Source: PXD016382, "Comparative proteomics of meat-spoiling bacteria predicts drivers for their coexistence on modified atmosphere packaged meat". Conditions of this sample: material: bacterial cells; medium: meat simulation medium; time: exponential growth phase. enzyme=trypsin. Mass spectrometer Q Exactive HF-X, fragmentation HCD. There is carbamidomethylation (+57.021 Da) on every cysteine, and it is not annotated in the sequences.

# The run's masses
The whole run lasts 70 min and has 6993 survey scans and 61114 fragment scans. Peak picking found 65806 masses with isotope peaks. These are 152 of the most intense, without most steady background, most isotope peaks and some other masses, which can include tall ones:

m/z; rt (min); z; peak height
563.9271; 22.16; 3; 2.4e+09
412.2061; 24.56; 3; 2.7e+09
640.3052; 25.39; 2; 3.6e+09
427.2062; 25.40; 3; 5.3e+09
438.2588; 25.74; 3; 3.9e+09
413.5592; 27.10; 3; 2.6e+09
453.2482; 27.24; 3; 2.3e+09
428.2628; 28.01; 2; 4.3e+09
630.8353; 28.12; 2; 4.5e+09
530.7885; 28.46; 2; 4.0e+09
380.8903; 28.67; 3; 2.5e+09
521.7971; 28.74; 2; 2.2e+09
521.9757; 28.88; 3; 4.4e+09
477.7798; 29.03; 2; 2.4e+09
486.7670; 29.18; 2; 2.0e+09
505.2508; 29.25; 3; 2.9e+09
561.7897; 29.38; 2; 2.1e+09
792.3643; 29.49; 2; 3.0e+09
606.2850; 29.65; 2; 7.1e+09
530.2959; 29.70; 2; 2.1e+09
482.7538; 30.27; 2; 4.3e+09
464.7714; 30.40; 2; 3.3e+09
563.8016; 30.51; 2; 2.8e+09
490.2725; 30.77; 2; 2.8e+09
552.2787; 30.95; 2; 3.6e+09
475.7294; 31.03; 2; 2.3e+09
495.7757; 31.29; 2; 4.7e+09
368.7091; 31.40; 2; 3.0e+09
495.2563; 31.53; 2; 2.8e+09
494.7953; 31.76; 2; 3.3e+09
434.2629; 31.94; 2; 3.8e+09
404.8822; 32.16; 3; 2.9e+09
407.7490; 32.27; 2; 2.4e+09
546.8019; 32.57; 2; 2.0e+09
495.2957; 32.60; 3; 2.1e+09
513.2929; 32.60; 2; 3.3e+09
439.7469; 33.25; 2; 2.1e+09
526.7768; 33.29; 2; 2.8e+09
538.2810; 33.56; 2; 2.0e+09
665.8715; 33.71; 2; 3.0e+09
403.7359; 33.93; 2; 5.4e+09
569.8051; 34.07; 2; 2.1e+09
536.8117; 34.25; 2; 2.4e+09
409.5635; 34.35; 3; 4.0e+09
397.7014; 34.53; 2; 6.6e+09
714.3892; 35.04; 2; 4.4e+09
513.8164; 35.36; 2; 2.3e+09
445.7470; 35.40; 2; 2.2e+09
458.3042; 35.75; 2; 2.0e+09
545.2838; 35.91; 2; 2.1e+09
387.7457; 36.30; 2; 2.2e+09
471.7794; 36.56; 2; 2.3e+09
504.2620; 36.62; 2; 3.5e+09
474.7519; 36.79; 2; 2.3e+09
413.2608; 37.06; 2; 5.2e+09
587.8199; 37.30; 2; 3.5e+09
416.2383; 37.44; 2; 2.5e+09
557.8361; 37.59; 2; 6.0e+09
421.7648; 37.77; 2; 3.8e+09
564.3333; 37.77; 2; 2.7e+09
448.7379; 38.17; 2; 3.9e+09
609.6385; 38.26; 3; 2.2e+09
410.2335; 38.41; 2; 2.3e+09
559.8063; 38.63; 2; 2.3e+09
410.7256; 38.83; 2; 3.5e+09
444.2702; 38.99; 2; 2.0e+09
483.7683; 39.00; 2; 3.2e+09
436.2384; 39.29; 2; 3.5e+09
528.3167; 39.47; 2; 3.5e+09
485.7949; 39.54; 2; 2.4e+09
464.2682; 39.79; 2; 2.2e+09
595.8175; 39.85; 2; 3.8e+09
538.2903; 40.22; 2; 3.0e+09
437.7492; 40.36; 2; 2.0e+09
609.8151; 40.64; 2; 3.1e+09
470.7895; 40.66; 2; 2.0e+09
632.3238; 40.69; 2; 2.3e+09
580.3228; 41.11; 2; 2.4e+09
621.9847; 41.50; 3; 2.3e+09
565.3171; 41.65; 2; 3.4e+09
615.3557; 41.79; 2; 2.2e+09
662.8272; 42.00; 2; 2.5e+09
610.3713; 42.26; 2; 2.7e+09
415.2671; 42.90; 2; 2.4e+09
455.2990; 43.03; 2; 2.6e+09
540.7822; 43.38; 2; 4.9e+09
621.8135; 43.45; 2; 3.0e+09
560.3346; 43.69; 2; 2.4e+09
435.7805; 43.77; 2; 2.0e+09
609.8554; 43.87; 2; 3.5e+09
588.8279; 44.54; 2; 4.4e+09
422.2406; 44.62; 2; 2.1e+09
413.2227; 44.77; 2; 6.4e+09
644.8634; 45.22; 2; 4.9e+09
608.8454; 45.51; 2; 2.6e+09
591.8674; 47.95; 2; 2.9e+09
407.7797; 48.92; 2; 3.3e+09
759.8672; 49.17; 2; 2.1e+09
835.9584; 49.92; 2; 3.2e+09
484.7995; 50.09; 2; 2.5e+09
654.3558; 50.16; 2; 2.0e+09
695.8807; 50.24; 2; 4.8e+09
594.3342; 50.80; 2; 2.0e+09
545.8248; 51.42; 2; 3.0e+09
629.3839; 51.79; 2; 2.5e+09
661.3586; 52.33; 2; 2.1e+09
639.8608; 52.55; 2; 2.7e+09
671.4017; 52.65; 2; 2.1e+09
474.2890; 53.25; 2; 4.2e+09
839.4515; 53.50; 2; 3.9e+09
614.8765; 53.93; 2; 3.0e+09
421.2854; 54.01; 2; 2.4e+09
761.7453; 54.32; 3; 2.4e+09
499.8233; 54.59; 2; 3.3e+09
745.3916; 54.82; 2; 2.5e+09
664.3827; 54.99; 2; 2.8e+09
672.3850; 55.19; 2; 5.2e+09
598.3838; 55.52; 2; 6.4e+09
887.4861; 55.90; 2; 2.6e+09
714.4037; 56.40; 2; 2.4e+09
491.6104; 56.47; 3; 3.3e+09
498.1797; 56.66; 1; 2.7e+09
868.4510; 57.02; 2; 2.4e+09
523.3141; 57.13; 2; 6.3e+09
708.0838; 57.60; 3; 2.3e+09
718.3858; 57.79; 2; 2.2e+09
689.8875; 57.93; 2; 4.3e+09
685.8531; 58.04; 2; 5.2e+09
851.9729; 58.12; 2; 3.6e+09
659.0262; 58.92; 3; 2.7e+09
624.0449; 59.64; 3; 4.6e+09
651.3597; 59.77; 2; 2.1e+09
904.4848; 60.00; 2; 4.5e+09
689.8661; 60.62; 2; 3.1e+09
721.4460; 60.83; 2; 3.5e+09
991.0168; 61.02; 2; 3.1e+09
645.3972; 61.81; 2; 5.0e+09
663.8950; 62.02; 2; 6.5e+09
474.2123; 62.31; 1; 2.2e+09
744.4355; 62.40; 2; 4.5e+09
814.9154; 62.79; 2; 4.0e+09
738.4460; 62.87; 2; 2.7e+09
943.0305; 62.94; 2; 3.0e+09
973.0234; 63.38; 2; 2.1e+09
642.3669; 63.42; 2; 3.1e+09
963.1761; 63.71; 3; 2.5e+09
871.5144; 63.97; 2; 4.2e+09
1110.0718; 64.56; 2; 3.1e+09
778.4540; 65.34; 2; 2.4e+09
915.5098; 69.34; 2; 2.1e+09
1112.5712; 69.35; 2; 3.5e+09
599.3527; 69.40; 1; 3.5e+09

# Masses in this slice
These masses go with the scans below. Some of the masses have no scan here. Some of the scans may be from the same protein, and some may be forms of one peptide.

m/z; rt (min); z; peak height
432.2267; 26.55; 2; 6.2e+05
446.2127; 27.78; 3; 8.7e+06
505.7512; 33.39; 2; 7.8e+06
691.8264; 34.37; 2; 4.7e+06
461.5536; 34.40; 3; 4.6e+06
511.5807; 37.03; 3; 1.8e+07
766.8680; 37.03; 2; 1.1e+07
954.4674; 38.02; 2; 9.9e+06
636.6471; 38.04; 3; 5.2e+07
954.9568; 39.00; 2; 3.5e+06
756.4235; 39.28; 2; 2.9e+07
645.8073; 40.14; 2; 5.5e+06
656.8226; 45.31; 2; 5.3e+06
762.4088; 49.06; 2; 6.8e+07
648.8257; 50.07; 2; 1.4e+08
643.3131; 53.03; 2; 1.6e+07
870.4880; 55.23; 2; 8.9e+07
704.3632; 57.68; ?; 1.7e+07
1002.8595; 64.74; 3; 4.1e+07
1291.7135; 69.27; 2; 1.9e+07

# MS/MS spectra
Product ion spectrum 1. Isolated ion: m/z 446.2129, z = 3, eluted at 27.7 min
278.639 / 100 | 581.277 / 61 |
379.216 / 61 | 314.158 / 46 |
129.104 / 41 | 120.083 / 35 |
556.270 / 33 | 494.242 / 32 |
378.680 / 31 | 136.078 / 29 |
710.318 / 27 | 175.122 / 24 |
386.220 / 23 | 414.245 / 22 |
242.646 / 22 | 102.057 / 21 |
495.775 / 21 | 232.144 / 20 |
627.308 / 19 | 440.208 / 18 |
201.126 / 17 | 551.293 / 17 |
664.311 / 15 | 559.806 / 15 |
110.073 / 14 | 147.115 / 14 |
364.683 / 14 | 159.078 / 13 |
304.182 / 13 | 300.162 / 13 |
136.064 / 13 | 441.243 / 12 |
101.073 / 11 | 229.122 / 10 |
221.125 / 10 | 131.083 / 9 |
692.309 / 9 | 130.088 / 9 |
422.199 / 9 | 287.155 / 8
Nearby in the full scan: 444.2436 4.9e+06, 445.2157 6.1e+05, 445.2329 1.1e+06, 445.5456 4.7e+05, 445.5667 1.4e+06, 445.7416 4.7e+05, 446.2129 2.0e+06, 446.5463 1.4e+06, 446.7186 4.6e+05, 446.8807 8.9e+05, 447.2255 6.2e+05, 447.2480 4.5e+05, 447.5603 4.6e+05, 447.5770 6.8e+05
Rank 1: FRHDAESDFGR
Match confidence: confident, 99%
Protein: Regulatory protein MsrR (CKN69_10095, A0A5F0MC31)
Identified fragments: E immonium at 102.057; H immonium at 110.073; F immonium at 120.083; y1 at 175.122; b3^2 at 221.125; y2 at 232.144; b4^2 at 278.639; b2-17 at 287.155; b2 at 304.182; b5^2 at 314.158; b6^2 at 378.680; y3 at 379.216; b7^2 at 422.199; prec-18^3 at 440.208; b3 at 441.243; y4 at 494.242; b4 at 556.270; y5 at 581.277; b5 at 627.308; y6-18 at 692.309; y6 at 710.318

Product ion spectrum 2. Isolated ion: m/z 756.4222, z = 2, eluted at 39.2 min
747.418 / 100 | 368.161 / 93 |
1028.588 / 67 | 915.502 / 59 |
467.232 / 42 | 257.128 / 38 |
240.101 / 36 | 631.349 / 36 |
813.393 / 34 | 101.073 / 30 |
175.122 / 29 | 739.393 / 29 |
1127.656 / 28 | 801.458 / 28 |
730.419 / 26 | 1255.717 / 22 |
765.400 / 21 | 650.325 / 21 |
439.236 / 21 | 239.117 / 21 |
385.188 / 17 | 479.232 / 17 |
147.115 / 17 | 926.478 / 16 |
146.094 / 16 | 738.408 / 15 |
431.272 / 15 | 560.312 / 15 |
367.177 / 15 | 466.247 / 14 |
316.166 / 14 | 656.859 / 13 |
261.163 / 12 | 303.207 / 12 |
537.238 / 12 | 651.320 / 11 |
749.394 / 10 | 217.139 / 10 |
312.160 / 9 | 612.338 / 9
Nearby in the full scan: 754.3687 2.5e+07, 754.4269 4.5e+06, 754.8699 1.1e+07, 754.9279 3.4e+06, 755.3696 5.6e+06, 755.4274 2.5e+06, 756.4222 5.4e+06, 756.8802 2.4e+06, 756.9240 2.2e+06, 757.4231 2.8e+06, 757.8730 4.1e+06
Rank 1: QQQVLNAVAEQGVK
Match confidence: confident, 99%
Protein: Regulatory protein MsrR (CKN69_10095, A0A5F0MC31)
Identified fragments: a1 at 101.073; y1 at 147.115; b2-18 at 239.117; b2-17 at 240.101; b2 at 257.128; y3 at 303.207; b3-18 at 367.177; b3-17 at 368.161; b3 at 385.188; y4 at 431.272; b4-18 at 466.247; b4-17 at 467.232; y5 at 560.312; y6 at 631.349; y7 at 730.419; prec-18^2 at 747.418; b7-17 at 765.400; y8 at 801.458; y9 at 915.502; y10 at 1028.588; y11 at 1127.656; y12 at 1255.717

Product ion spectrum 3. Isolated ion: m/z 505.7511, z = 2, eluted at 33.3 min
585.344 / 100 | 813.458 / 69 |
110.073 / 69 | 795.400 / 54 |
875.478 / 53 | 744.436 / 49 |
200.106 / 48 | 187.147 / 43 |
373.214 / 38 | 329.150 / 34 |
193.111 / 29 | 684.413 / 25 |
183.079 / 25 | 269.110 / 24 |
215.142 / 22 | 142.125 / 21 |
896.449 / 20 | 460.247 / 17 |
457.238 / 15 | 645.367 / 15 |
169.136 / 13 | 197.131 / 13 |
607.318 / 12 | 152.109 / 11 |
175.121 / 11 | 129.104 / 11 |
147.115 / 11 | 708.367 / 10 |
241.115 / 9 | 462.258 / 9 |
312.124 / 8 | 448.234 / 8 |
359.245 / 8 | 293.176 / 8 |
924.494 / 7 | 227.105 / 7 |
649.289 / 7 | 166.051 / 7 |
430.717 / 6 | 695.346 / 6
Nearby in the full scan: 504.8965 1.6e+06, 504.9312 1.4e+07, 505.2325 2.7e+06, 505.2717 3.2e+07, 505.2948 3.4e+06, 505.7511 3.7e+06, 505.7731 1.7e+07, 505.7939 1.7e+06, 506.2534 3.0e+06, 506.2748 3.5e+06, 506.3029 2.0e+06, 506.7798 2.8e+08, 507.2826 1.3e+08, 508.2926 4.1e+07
Rank 1: SDITFNGEK
Match confidence: doubtful, 35%
Other contenders: something unlisted (leaning, 65%)
Protein: Regulatory protein MsrR (CKN69_10095, A0A5F0MC31), if the peptide is right
Identified fragments: y1 at 147.115; y6 at 695.346

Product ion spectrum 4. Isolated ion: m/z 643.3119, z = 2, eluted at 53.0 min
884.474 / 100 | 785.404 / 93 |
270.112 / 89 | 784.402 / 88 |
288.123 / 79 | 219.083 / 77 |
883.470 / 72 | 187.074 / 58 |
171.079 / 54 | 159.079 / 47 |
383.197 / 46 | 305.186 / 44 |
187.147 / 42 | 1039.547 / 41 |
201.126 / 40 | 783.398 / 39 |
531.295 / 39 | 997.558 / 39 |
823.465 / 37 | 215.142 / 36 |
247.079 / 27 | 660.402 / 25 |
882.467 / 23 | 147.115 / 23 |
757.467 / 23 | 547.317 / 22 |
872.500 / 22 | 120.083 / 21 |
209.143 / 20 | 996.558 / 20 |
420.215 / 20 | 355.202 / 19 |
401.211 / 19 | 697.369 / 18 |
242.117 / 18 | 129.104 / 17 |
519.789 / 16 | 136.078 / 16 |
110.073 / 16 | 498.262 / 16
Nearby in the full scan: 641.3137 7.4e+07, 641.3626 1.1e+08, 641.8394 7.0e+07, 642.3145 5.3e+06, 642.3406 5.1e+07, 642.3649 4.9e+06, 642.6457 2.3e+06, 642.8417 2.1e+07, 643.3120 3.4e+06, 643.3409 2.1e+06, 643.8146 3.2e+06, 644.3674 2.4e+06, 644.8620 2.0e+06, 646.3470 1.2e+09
Rank 1: DMSEYIEASIK
Match confidence: confident, 99%
Protein: Regulatory protein MsrR (CKN69_10095, A0A5F0MC31)
Identified fragments: y1-18 at 129.104; Y immonium at 136.078; y1 at 147.115; a2 at 219.083; b2 at 247.079; y5 at 547.317; y6 at 660.402; y7 at 823.465; y9 at 1039.547

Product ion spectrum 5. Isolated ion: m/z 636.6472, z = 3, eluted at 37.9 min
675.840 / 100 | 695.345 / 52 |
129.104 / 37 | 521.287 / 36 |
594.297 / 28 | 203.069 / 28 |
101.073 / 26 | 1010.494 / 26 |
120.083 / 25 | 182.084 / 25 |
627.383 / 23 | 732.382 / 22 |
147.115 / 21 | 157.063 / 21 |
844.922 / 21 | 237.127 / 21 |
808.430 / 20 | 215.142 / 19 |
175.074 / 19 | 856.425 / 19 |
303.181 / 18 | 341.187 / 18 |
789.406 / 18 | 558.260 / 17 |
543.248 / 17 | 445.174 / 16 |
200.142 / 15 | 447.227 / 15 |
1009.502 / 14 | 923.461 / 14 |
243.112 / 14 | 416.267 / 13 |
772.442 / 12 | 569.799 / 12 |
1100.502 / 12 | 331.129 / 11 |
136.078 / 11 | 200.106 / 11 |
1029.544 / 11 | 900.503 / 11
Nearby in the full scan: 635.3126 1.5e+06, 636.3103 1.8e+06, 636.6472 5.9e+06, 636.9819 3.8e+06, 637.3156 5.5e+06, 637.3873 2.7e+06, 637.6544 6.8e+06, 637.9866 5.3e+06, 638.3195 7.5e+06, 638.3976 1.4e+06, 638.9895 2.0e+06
Rank 1: SDQNLPDKSDITFNGEK
Match confidence: confident, 99%
Protein: Regulatory protein MsrR (CKN69_10095, A0A5F0MC31)
Identified fragments: Q immonium at 101.073; F immonium at 120.083; y1-18 at 129.104; y1 at 147.115; a2 at 175.074; b2 at 203.069; internal IT at 215.142; internal QN at 243.112; b3 at 331.129; internal PDK at 341.187; b4 at 445.174; y4 at 447.227; internal PDKSD at 543.248; b5 at 558.260; y10^2 at 569.799; y5 at 594.297; y12^2 at 675.840; y6 at 695.345; y13^2 at 732.382; y14^2 at 789.406; y7 at 808.430; y15-17^2 at 844.922; y8 at 923.461; y9 at 1010.494; b10 at 1100.502
Apparently also in the isolation window: ELEQDQLIQR (2+), giving y2 at 303.181; y3 at 416.267; y6 at 772.442; y7 at 900.503; y8 at 1029.544

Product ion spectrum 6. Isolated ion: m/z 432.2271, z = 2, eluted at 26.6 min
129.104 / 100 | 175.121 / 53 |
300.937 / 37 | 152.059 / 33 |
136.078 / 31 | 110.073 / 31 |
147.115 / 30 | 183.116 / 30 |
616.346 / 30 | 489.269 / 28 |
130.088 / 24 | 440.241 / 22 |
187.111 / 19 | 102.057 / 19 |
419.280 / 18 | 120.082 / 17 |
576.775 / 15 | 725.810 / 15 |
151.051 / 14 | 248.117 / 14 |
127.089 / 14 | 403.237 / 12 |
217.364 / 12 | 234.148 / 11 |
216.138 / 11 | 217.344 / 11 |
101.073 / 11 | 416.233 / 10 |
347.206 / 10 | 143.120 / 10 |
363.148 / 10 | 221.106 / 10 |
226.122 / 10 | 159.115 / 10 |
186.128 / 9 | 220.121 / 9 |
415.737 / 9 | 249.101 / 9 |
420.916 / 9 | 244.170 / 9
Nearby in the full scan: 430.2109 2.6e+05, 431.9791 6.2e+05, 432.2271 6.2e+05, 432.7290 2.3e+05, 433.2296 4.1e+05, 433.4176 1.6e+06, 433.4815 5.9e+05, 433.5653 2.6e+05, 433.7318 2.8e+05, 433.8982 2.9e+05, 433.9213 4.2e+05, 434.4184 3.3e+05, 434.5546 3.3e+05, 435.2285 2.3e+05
Rank 1: unidentified

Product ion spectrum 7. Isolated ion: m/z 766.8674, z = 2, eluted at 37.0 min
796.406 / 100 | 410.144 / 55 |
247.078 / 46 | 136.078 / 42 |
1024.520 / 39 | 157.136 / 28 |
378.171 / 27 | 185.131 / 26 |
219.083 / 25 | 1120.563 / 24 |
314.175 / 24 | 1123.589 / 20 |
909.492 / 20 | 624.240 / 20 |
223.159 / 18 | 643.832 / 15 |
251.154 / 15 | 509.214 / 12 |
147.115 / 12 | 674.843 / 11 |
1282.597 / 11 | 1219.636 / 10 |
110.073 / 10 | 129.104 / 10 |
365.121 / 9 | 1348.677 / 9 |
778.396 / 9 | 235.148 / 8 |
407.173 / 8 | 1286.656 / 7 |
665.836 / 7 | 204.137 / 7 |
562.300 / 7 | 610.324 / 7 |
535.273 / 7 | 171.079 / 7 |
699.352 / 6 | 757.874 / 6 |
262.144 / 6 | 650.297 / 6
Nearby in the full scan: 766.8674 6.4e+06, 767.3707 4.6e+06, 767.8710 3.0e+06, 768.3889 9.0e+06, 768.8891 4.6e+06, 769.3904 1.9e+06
Rank 1: DMYVDIPGHDKDK
Match confidence: confident, 99%
Protein: Regulatory protein MsrR (CKN69_10095, A0A5F0MC31)
Identified fragments: H immonium at 110.073; y1-18 at 129.104; Y immonium at 136.078; y1 at 147.115; a2 at 219.083; b2 at 247.078; y2 at 262.144; internal YVD at 378.171; internal PGHD at 407.173; b3 at 410.144; b4 at 509.214; internal PGHDK at 535.273; y10^2 at 562.300; b5 at 624.240; y11^2 at 643.832; internal PGHDKD at 650.297; y6 at 699.352; y7-18 at 778.396; y7 at 796.406; y8 at 909.492; y9 at 1024.520; y10 at 1123.589; y11 at 1286.656

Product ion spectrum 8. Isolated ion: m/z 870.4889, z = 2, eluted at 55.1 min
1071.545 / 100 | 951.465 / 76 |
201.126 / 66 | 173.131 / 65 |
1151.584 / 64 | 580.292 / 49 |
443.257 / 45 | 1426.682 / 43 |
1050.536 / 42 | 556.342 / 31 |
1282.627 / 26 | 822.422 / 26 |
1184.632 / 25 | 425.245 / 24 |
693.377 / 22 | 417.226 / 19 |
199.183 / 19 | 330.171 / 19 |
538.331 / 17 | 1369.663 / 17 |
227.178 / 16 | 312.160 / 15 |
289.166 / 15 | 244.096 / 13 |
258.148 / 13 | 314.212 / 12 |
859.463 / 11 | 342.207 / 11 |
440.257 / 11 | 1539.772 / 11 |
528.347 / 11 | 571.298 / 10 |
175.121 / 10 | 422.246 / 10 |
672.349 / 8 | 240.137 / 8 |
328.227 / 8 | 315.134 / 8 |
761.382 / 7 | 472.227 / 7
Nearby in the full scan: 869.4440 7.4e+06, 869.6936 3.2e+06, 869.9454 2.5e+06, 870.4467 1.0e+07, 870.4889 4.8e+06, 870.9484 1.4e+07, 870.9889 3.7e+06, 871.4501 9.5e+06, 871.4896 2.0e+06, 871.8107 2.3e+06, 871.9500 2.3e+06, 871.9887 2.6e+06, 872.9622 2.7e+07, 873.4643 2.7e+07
Rank 1: IIDTLLPDGVQIDAEK
Match confidence: fairly confident, 90%
Protein: Regulatory protein MsrR (CKN69_10095, A0A5F0MC31)
Identified fragments: a2 at 199.183; b2 at 227.178; y2-18 at 258.148; a3 at 314.212; internal TLL at 328.227; y3-17 at 330.171; b3 at 342.207; b4-18 at 425.245; b4 at 443.257; a5 at 528.347; b5-18 at 538.331; b5 at 556.342; y8 at 859.463; y10 at 1071.545; y11 at 1184.632

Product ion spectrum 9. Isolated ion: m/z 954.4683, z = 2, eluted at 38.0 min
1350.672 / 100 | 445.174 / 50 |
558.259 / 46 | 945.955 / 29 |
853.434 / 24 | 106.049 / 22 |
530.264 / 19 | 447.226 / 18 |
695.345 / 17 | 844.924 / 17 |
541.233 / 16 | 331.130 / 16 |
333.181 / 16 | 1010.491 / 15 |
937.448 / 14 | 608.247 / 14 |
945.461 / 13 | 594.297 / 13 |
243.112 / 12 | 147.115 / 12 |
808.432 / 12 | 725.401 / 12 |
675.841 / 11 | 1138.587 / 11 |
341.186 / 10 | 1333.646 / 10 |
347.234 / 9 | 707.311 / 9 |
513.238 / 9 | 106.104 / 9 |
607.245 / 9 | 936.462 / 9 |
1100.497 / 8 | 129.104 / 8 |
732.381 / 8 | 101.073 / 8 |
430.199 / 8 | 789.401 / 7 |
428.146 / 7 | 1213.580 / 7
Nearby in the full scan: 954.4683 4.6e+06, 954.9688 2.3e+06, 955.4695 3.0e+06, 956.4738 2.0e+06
Same neutral mass as scan 5, in a different charge state and at about the same time. Recurring here: that scan's y4, y5, y6, y7, y9, y12^2, y13^2 and y14^2.
Rank 1: SDQNLPDKSDITFNGEK
Match confidence: confident, 99%
Protein: Regulatory protein MsrR (CKN69_10095, A0A5F0MC31)
Identified fragments: Q immonium at 101.073; y1-18 at 129.104; y1 at 147.115; internal QN at 243.112; b3 at 331.130; y3 at 333.181; internal PDK at 341.186; b4-17 at 428.146; y4-17 at 430.199; b4 at 445.174; y4 at 447.226; a5 at 530.264; b5-17 at 541.233; b5 at 558.259; y5 at 594.297; y12^2 at 675.841; y6 at 695.345; y13^2 at 732.381; y14^2 at 789.401; y7 at 808.432; y15-17^2 at 844.924; y15^2 at 853.434; prec-18^2 at 945.461; prec-17^2 at 945.955; y9 at 1010.491; b10 at 1100.497; y10 at 1138.587; b11 at 1213.580; y12-17 at 1333.646; y12 at 1350.672

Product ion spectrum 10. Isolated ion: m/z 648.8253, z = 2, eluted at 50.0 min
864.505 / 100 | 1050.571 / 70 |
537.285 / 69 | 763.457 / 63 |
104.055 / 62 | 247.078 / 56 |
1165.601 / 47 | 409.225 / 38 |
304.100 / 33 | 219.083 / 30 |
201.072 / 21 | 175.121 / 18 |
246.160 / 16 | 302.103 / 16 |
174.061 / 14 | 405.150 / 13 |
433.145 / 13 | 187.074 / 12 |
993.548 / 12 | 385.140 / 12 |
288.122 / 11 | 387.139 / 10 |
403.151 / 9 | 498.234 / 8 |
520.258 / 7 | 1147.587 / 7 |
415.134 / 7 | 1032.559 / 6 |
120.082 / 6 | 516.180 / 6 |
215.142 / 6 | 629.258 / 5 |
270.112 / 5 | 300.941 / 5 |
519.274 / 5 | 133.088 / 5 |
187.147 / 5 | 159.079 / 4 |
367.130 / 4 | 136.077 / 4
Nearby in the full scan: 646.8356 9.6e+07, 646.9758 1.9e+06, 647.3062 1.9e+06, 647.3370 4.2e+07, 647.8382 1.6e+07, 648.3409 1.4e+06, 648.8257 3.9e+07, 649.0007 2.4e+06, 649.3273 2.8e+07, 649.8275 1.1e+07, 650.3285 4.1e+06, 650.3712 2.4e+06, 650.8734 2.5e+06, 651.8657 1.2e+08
Rank 1: MDGETLLQYAR
Match confidence: confident, 99%
Protein: Regulatory protein MsrR (CKN69_10095, A0A5F0MC31)
Identified fragments: M immonium at 104.055; Y immonium at 136.077; internal GE-28 at 159.079; y1 at 175.121; internal GE at 187.074; internal TL-28 at 187.147; internal TL at 215.142; a2 at 219.083; y2 at 246.160; b2 at 247.078; internal GET-18 at 270.112; internal GET at 288.122; internal DGE at 302.103; b3 at 304.100; internal DGET at 403.151; a4 at 405.150; y3 at 409.225; b4-18 at 415.134; b4 at 433.145; b5-18 at 516.180; y4-18 at 519.274; y4-17 at 520.258; y4 at 537.285; y6 at 763.457; y7 at 864.505; y8 at 993.548; y9-18 at 1032.559; y9 at 1050.571; y10-18 at 1147.587; y10 at 1165.601

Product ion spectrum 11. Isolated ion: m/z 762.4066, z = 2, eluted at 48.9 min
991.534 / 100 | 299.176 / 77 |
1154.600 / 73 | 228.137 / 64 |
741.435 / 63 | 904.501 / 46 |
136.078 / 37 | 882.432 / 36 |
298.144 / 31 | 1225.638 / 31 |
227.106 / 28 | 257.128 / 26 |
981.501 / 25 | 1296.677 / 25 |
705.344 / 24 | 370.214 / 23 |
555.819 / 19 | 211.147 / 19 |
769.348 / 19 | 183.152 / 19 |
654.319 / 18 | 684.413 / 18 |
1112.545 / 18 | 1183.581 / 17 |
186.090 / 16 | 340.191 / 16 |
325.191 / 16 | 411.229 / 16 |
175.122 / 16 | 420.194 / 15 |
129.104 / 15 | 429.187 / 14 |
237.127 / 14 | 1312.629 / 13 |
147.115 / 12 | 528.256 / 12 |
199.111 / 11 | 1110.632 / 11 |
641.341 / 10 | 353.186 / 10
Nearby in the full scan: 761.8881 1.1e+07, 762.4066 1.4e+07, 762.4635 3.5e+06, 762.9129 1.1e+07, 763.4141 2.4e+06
Rank 1: INAAYSYGGPELLR
Match confidence: confident, 99%
Protein: Regulatory protein MsrR (CKN69_10095, A0A5F0MC31)
Identified fragments: Y immonium at 136.078; y1 at 175.122; internal NA at 186.090; internal PE-28 at 199.111; internal PE at 227.106; b2 at 228.137; internal NAA at 257.128; b3 at 299.176; b4-17 at 353.186; b4 at 370.214; internal NAAY at 420.194; y6 at 684.413; y7 at 741.435; y8 at 904.501; y9 at 991.534; y10 at 1154.600; y11 at 1225.638; y12 at 1296.677
Apparently also in the isolation window: LPEAMVIDGYDTAK (2+), giving y1 at 147.115; b2 at 211.147; b3 at 340.191; b4 at 411.229; b6 at 641.341; y6 at 654.319; y7 at 769.348; y8 at 882.432; y9 at 981.501; y10 at 1112.545; y11 at 1183.581; y12 at 1312.629

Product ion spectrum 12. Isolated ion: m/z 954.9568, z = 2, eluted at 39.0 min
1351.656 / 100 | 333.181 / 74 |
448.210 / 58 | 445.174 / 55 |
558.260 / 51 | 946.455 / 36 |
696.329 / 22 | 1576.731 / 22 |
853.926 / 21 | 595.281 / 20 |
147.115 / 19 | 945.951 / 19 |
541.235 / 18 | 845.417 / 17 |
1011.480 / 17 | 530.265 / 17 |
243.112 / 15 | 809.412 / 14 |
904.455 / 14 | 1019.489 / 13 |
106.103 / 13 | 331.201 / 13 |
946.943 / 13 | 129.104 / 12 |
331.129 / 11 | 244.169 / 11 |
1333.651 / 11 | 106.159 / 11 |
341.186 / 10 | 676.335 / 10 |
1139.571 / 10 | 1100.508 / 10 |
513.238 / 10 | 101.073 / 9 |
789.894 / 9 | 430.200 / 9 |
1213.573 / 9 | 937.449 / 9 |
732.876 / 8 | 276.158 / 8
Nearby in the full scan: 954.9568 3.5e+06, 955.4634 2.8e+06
Compared with scan 9, this peptide measures about 0.98 Da heavier. Shared peaks include scan 9's b3, b4, b5, b10, b11, y1 and y3. Shifted by that mass: that scan's y4 to 448.210, y5 to 595.281, y6 to 696.329, y7 to 809.412, y9 to 1011.480.
Rank 1: SDQNLPDKSDITFN[+0.9840]GEK
Match confidence: confident, 99%
Protein: Regulatory protein MsrR (CKN69_10095, A0A5F0MC31)
Identified fragments: Q immonium at 101.073; y1-18 at 129.104; y1 at 147.115; internal QN at 243.112; y2 at 276.158; b3 at 331.129; y3 at 333.181; internal PDK at 341.186; y4-18 at 430.200; b4 at 445.174; y4 at 448.210; a5 at 530.265; b5-17 at 541.235; b5 at 558.260; y5 at 595.281; y12^2 at 676.335; y6 at 696.329; y13^2 at 732.876; y14^2 at 789.894; y7 at 809.412; y15-17^2 at 845.417; y15^2 at 853.926; prec-18^2 at 945.951; prec-17^2 at 946.455; y9 at 1011.480; b10 at 1100.508; y10 at 1139.571; b11 at 1213.573; y12-18 at 1333.651; y12 at 1351.656; b14 at 1576.731

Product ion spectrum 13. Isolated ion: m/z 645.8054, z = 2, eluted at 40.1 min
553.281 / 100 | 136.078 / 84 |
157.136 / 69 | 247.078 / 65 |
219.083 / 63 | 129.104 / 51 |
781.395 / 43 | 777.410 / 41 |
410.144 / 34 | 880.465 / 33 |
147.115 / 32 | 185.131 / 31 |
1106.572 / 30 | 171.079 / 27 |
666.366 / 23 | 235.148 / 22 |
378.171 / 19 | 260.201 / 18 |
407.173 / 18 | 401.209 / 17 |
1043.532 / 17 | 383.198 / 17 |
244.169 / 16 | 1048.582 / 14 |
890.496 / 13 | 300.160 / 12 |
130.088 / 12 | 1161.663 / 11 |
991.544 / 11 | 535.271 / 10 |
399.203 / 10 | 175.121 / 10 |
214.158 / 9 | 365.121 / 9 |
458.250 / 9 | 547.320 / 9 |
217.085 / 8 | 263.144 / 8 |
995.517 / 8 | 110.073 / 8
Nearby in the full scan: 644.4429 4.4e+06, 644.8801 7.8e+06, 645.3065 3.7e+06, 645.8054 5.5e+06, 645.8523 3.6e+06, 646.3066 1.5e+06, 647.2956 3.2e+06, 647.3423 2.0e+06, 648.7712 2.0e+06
Rank 1: DMYVDIPGHDK with an M+1 precursor
Match confidence: confident, 99%
Protein: Regulatory protein MsrR (CKN69_10095, A0A5F0MC31)
Identified fragments: H immonium at 110.073; y1-18 at 129.104; y1-17 at 130.088; Y immonium at 136.078; y1 at 147.115; a2 at 219.083; internal YV-28 at 235.148; b2 at 247.078; internal YV at 263.144; internal YVD at 378.171; internal DIPG at 383.198; y3 at 399.203; internal PGHD at 407.173; b3 at 410.144; y5-18 at 535.271; y5 at 553.281; y6 at 666.366; y7 at 781.395; y8 at 880.465; y9 at 1043.532

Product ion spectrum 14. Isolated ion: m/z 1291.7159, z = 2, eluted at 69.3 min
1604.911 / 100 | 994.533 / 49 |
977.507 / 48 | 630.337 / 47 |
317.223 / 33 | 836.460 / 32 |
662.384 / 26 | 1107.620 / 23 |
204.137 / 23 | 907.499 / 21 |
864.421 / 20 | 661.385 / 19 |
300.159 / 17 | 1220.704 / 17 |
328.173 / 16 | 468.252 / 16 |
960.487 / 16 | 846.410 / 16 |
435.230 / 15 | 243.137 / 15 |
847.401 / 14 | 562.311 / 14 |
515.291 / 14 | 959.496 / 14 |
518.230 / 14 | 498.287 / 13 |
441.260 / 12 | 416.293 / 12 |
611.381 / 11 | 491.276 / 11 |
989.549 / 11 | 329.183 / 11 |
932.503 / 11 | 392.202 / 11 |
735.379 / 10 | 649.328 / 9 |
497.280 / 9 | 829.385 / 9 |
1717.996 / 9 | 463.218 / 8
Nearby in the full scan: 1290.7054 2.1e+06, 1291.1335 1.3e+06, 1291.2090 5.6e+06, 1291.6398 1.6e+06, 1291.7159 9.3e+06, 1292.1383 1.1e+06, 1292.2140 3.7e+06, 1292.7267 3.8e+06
Rank 1: IEGYSVTNLPSSLLLSAGTDFVLGK with an M+1 precursor
Match confidence: confident, 99%
Protein: Regulatory protein MsrR (CKN69_10095, A0A5F0MC31)
Identified fragments: y2 at 204.137; b2 at 243.137; b3 at 300.159; y3 at 317.223; y4 at 416.293; internal PSSLLL at 611.381; b6 at 649.328; y8 at 836.460; b8-18 at 846.410; b8-17 at 847.401; b8 at 864.421; y9 at 907.499; b9-18 at 959.496; b9-17 at 960.487; b9 at 977.507; y10 at 994.533; y11 at 1107.620; y12 at 1220.704; y16 at 1604.911; y17 at 1717.996

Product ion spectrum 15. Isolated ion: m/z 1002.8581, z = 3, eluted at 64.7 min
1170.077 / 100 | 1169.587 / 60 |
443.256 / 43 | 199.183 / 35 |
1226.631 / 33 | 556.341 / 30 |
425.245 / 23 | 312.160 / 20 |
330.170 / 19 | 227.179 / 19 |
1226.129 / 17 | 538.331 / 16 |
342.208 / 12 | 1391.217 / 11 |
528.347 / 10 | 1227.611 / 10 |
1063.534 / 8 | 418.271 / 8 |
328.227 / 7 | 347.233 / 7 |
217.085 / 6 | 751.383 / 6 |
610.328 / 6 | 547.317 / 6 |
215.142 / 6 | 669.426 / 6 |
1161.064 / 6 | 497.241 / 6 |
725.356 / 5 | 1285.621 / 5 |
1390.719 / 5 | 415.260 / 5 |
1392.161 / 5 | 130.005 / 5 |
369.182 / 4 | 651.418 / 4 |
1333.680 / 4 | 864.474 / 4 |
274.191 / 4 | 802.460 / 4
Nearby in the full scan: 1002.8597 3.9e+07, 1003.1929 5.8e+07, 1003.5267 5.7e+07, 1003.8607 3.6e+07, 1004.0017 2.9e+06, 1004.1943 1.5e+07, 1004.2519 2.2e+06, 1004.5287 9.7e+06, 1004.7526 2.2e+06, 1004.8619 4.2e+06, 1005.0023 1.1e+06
Compared with scan 8, the neutral mass is about 1266.59 Da heavier. Shared peaks include that scan's b2, b3, b4 and b5.
Rank 1: IIDTLLPDGVQIDAEKDMSEYIEASIK
Match confidence: fairly confident, 90%
Protein: Regulatory protein MsrR (CKN69_10095, A0A5F0MC31)
Identified fragments: a2 at 199.183; b2 at 227.179; internal IDT-18 at 312.160; internal TLL at 328.227; internal IDT at 330.170; b3 at 342.208; y3 at 347.233; internal PDGV at 369.182; a4 at 415.260; y4 at 418.271; b4-18 at 425.245; b4 at 443.256; internal PDGVQ at 497.241; a5 at 528.347; b5-18 at 538.331; y5 at 547.317; b5 at 556.341; internal PDGVQI at 610.328; b6-18 at 651.418; b6 at 669.426; y19^2 at 1063.534; y21-17^2 at 1161.064; y22^2 at 1226.129; y22^2 isotope at 1226.631; y11 at 1285.621

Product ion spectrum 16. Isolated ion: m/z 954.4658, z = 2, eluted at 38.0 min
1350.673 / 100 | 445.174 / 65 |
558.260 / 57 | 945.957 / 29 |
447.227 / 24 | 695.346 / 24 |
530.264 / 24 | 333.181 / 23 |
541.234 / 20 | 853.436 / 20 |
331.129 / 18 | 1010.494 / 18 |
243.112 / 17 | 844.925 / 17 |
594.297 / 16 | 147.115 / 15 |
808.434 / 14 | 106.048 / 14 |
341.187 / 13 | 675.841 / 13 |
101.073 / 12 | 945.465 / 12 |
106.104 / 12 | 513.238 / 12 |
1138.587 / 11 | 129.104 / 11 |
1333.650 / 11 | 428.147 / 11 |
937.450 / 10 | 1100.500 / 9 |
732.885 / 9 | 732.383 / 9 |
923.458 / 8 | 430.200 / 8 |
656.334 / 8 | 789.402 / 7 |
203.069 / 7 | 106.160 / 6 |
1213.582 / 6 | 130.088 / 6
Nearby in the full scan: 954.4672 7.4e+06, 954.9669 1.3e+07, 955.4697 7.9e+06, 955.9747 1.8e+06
The same neutral mass as scan 5, at another charge and at about the same time. Shared peaks include scan 5's y5, y6, y7, y8, y9, y12^2, y13^2 and y14^2.
Rank 1: SDQNLPDKSDITFNGEK
Match confidence: confident, 99%
Protein: Regulatory protein MsrR (CKN69_10095, A0A5F0MC31)
Identified fragments: Q immonium at 101.073; y1-18 at 129.104; y1-17 at 130.088; y1 at 147.115; b2 at 203.069; internal QN at 243.112; b3 at 331.129; y3 at 333.181; internal PDK at 341.187; b4-17 at 428.147; y4-17 at 430.200; b4 at 445.174; y4 at 447.227; a5 at 530.264; b5-17 at 541.234; b5 at 558.260; y5 at 594.297; internal PDKSDI at 656.334; y12^2 at 675.841; y6 at 695.346; y13^2 at 732.383; y13^2 isotope at 732.885; y14^2 at 789.402; y7 at 808.434; y15-17^2 at 844.925; y15^2 at 853.436; y8 at 923.458; prec-18^2 at 945.465; prec-17^2 at 945.957; y9 at 1010.494; b10 at 1100.500; y10 at 1138.587; b11 at 1213.582; y12-17 at 1333.650; y12 at 1350.673

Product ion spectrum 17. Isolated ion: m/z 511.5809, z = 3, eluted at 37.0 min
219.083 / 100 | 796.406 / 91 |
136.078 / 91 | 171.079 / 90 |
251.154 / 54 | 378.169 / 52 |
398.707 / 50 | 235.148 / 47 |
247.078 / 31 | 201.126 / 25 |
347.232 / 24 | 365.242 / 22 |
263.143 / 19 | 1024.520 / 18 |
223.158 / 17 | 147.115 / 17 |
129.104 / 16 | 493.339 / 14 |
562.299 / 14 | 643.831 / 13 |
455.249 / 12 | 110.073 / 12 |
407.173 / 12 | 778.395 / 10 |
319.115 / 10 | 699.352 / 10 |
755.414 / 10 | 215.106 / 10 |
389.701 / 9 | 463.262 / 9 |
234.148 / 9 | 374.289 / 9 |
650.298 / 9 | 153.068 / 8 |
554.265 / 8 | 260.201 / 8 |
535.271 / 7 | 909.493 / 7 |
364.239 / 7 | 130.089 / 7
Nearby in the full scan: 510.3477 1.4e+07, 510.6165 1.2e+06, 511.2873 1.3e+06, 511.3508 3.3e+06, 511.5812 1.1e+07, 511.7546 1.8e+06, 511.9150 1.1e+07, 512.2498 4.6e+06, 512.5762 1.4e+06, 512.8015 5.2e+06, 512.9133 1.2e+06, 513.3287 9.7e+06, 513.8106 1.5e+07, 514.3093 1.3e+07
Same neutral mass as scan 7, at another charge and at about the same time. Recurring here: scan 7's b2, y1, y6, y7, y8, y9, y10^2 and y11^2.
Rank 1: DMYVDIPGHDKDK
Match confidence: confident, 99%
Protein: Regulatory protein MsrR (CKN69_10095, A0A5F0MC31)
Identified fragments: H immonium at 110.073; y1-18 at 129.104; y1-17 at 130.089; Y immonium at 136.078; y1 at 147.115; internal VD at 215.106; a2 at 219.083; internal YV-28 at 235.148; b2 at 247.078; internal YV at 263.143; internal YVD at 378.169; y7-18^2 at 389.701; y7^2 at 398.707; internal PGHD at 407.173; y8^2 at 455.249; internal PGHDK at 535.271; y10^2 at 562.299; y11^2 at 643.831; internal PGHDKD at 650.298; y6 at 699.352; y7-18 at 778.395; y7 at 796.406; y8 at 909.493; y9 at 1024.520

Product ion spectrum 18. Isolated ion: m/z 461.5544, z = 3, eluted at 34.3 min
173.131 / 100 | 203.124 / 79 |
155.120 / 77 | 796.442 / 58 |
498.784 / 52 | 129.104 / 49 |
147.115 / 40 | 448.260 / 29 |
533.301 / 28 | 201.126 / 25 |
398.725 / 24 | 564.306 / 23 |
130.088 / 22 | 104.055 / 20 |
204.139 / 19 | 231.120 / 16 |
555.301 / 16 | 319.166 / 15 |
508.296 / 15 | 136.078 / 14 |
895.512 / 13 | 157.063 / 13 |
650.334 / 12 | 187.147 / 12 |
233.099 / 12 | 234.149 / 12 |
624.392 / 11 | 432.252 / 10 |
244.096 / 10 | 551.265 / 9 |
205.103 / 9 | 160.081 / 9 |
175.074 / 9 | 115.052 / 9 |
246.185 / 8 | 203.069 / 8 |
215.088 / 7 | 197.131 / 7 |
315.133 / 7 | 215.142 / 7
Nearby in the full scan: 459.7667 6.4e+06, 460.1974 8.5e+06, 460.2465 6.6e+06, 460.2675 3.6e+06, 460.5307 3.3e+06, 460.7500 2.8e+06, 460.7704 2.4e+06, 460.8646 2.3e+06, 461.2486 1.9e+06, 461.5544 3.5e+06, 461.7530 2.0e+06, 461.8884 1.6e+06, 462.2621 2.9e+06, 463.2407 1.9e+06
Rank 1: SDSLM[+15.9949]IAHYDSK
Match confidence: fairly confident, 90%
Protein: Regulatory protein MsrR (CKN69_10095, A0A5F0MC31)
Identified fragments: M immonium at 104.055; y1-17 at 130.088; Y immonium at 136.078; y1 at 147.115; a2 at 175.074; b2 at 203.069; y2 at 234.149

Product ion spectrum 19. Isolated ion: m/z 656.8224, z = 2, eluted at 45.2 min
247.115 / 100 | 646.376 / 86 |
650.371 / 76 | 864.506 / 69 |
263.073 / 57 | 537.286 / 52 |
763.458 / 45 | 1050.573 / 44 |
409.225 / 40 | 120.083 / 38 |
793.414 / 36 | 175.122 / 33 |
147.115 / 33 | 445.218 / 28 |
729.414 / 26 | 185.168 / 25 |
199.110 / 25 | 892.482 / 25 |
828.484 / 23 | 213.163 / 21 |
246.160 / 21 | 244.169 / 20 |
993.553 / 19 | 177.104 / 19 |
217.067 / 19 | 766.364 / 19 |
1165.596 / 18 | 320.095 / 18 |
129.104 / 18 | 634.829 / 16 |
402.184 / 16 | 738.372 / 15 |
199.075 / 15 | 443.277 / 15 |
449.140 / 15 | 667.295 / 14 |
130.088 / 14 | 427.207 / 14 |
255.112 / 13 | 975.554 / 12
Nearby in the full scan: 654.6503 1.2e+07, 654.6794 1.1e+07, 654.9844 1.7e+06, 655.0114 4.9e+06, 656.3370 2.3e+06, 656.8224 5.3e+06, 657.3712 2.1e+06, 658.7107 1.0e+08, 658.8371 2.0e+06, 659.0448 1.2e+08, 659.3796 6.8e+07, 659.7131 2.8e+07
Compared with scan 10, this peptide measures about 15.99 Da heavier. Recurring here: that scan's y2, y3, y4, y6, y7, y8, y9 and y10. Moved by the same mass: that scan's b2 to 263.073, b3 to 320.095, b4 to 449.140.
Rank 1: M[+15.9949]DGETLLQYAR
Match confidence: confident, 99%
Protein: Regulatory protein MsrR (CKN69_10095, A0A5F0MC31)
Identified fragments: y1 at 175.122; b2-64 at 199.075; y2 at 246.160; b2 at 263.073; b3 at 320.095; y3 at 409.225; b4 at 449.140; y4 at 537.286; y5 at 650.371; y6 at 763.458; y7 at 864.506; y8 at 993.553; y9 at 1050.573; y10 at 1165.596

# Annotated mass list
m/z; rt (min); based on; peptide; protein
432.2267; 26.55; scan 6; no label; -
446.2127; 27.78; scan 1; FRHDAESDFGR; Regulatory protein MsrR (A0A5F0MC31)
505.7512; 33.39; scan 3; SDITFNGEK (only a guess); Regulatory protein MsrR (A0A5F0MC31), if the peptide is right
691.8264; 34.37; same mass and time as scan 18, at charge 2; SDSLM[+15.9949]IAHYDSK; Regulatory protein MsrR (A0A5F0MC31)
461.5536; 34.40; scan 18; SDSLM[+15.9949]IAHYDSK; Regulatory protein MsrR (A0A5F0MC31)
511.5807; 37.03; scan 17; DMYVDIPGHDKDK; Regulatory protein MsrR (A0A5F0MC31)
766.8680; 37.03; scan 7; DMYVDIPGHDKDK; Regulatory protein MsrR (A0A5F0MC31)
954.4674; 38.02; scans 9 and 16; SDQNLPDKSDITFNGEK; Regulatory protein MsrR (A0A5F0MC31)
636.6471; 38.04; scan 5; SDQNLPDKSDITFNGEK; Regulatory protein MsrR (A0A5F0MC31)
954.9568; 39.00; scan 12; SDQNLPDKSDITFN[+0.9840]GEK; Regulatory protein MsrR (A0A5F0MC31)
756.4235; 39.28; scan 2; QQQVLNAVAEQGVK; Regulatory protein MsrR (A0A5F0MC31)
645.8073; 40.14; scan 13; DMYVDIPGHDK with an M+1 precursor; Regulatory protein MsrR (A0A5F0MC31)
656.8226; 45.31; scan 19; M[+15.9949]DGETLLQYAR; Regulatory protein MsrR (A0A5F0MC31)
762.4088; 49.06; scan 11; INAAYSYGGPELLR; Regulatory protein MsrR (A0A5F0MC31)
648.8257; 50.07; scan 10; MDGETLLQYAR; Regulatory protein MsrR (A0A5F0MC31)
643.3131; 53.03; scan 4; DMSEYIEASIK; Regulatory protein MsrR (A0A5F0MC31)
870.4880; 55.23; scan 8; IIDTLLPDGVQIDAEK; Regulatory protein MsrR (A0A5F0MC31)
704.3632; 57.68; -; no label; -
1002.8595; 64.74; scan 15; IIDTLLPDGVQIDAEKDMSEYIEASIK; Regulatory protein MsrR (A0A5F0MC31)
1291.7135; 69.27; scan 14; IEGYSVTNLPSSLLLSAGTDFVLGK with an M+1 precursor; Regulatory protein MsrR (A0A5F0MC31)

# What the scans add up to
- Scans 1, 2, 4, 5, 7, 8, 9, 10, 11, 12, 13, 14, 15, 16, 17, 18 and 19: 12 peptides of Regulatory protein MsrR (CKN69_10095, A0A5F0MC31). These scans cover residues 43-59, 83-94, 106-132, 157-183, 189-210, 214-227 and 241-265 of its 309 residues. Scan 3 may belong here too.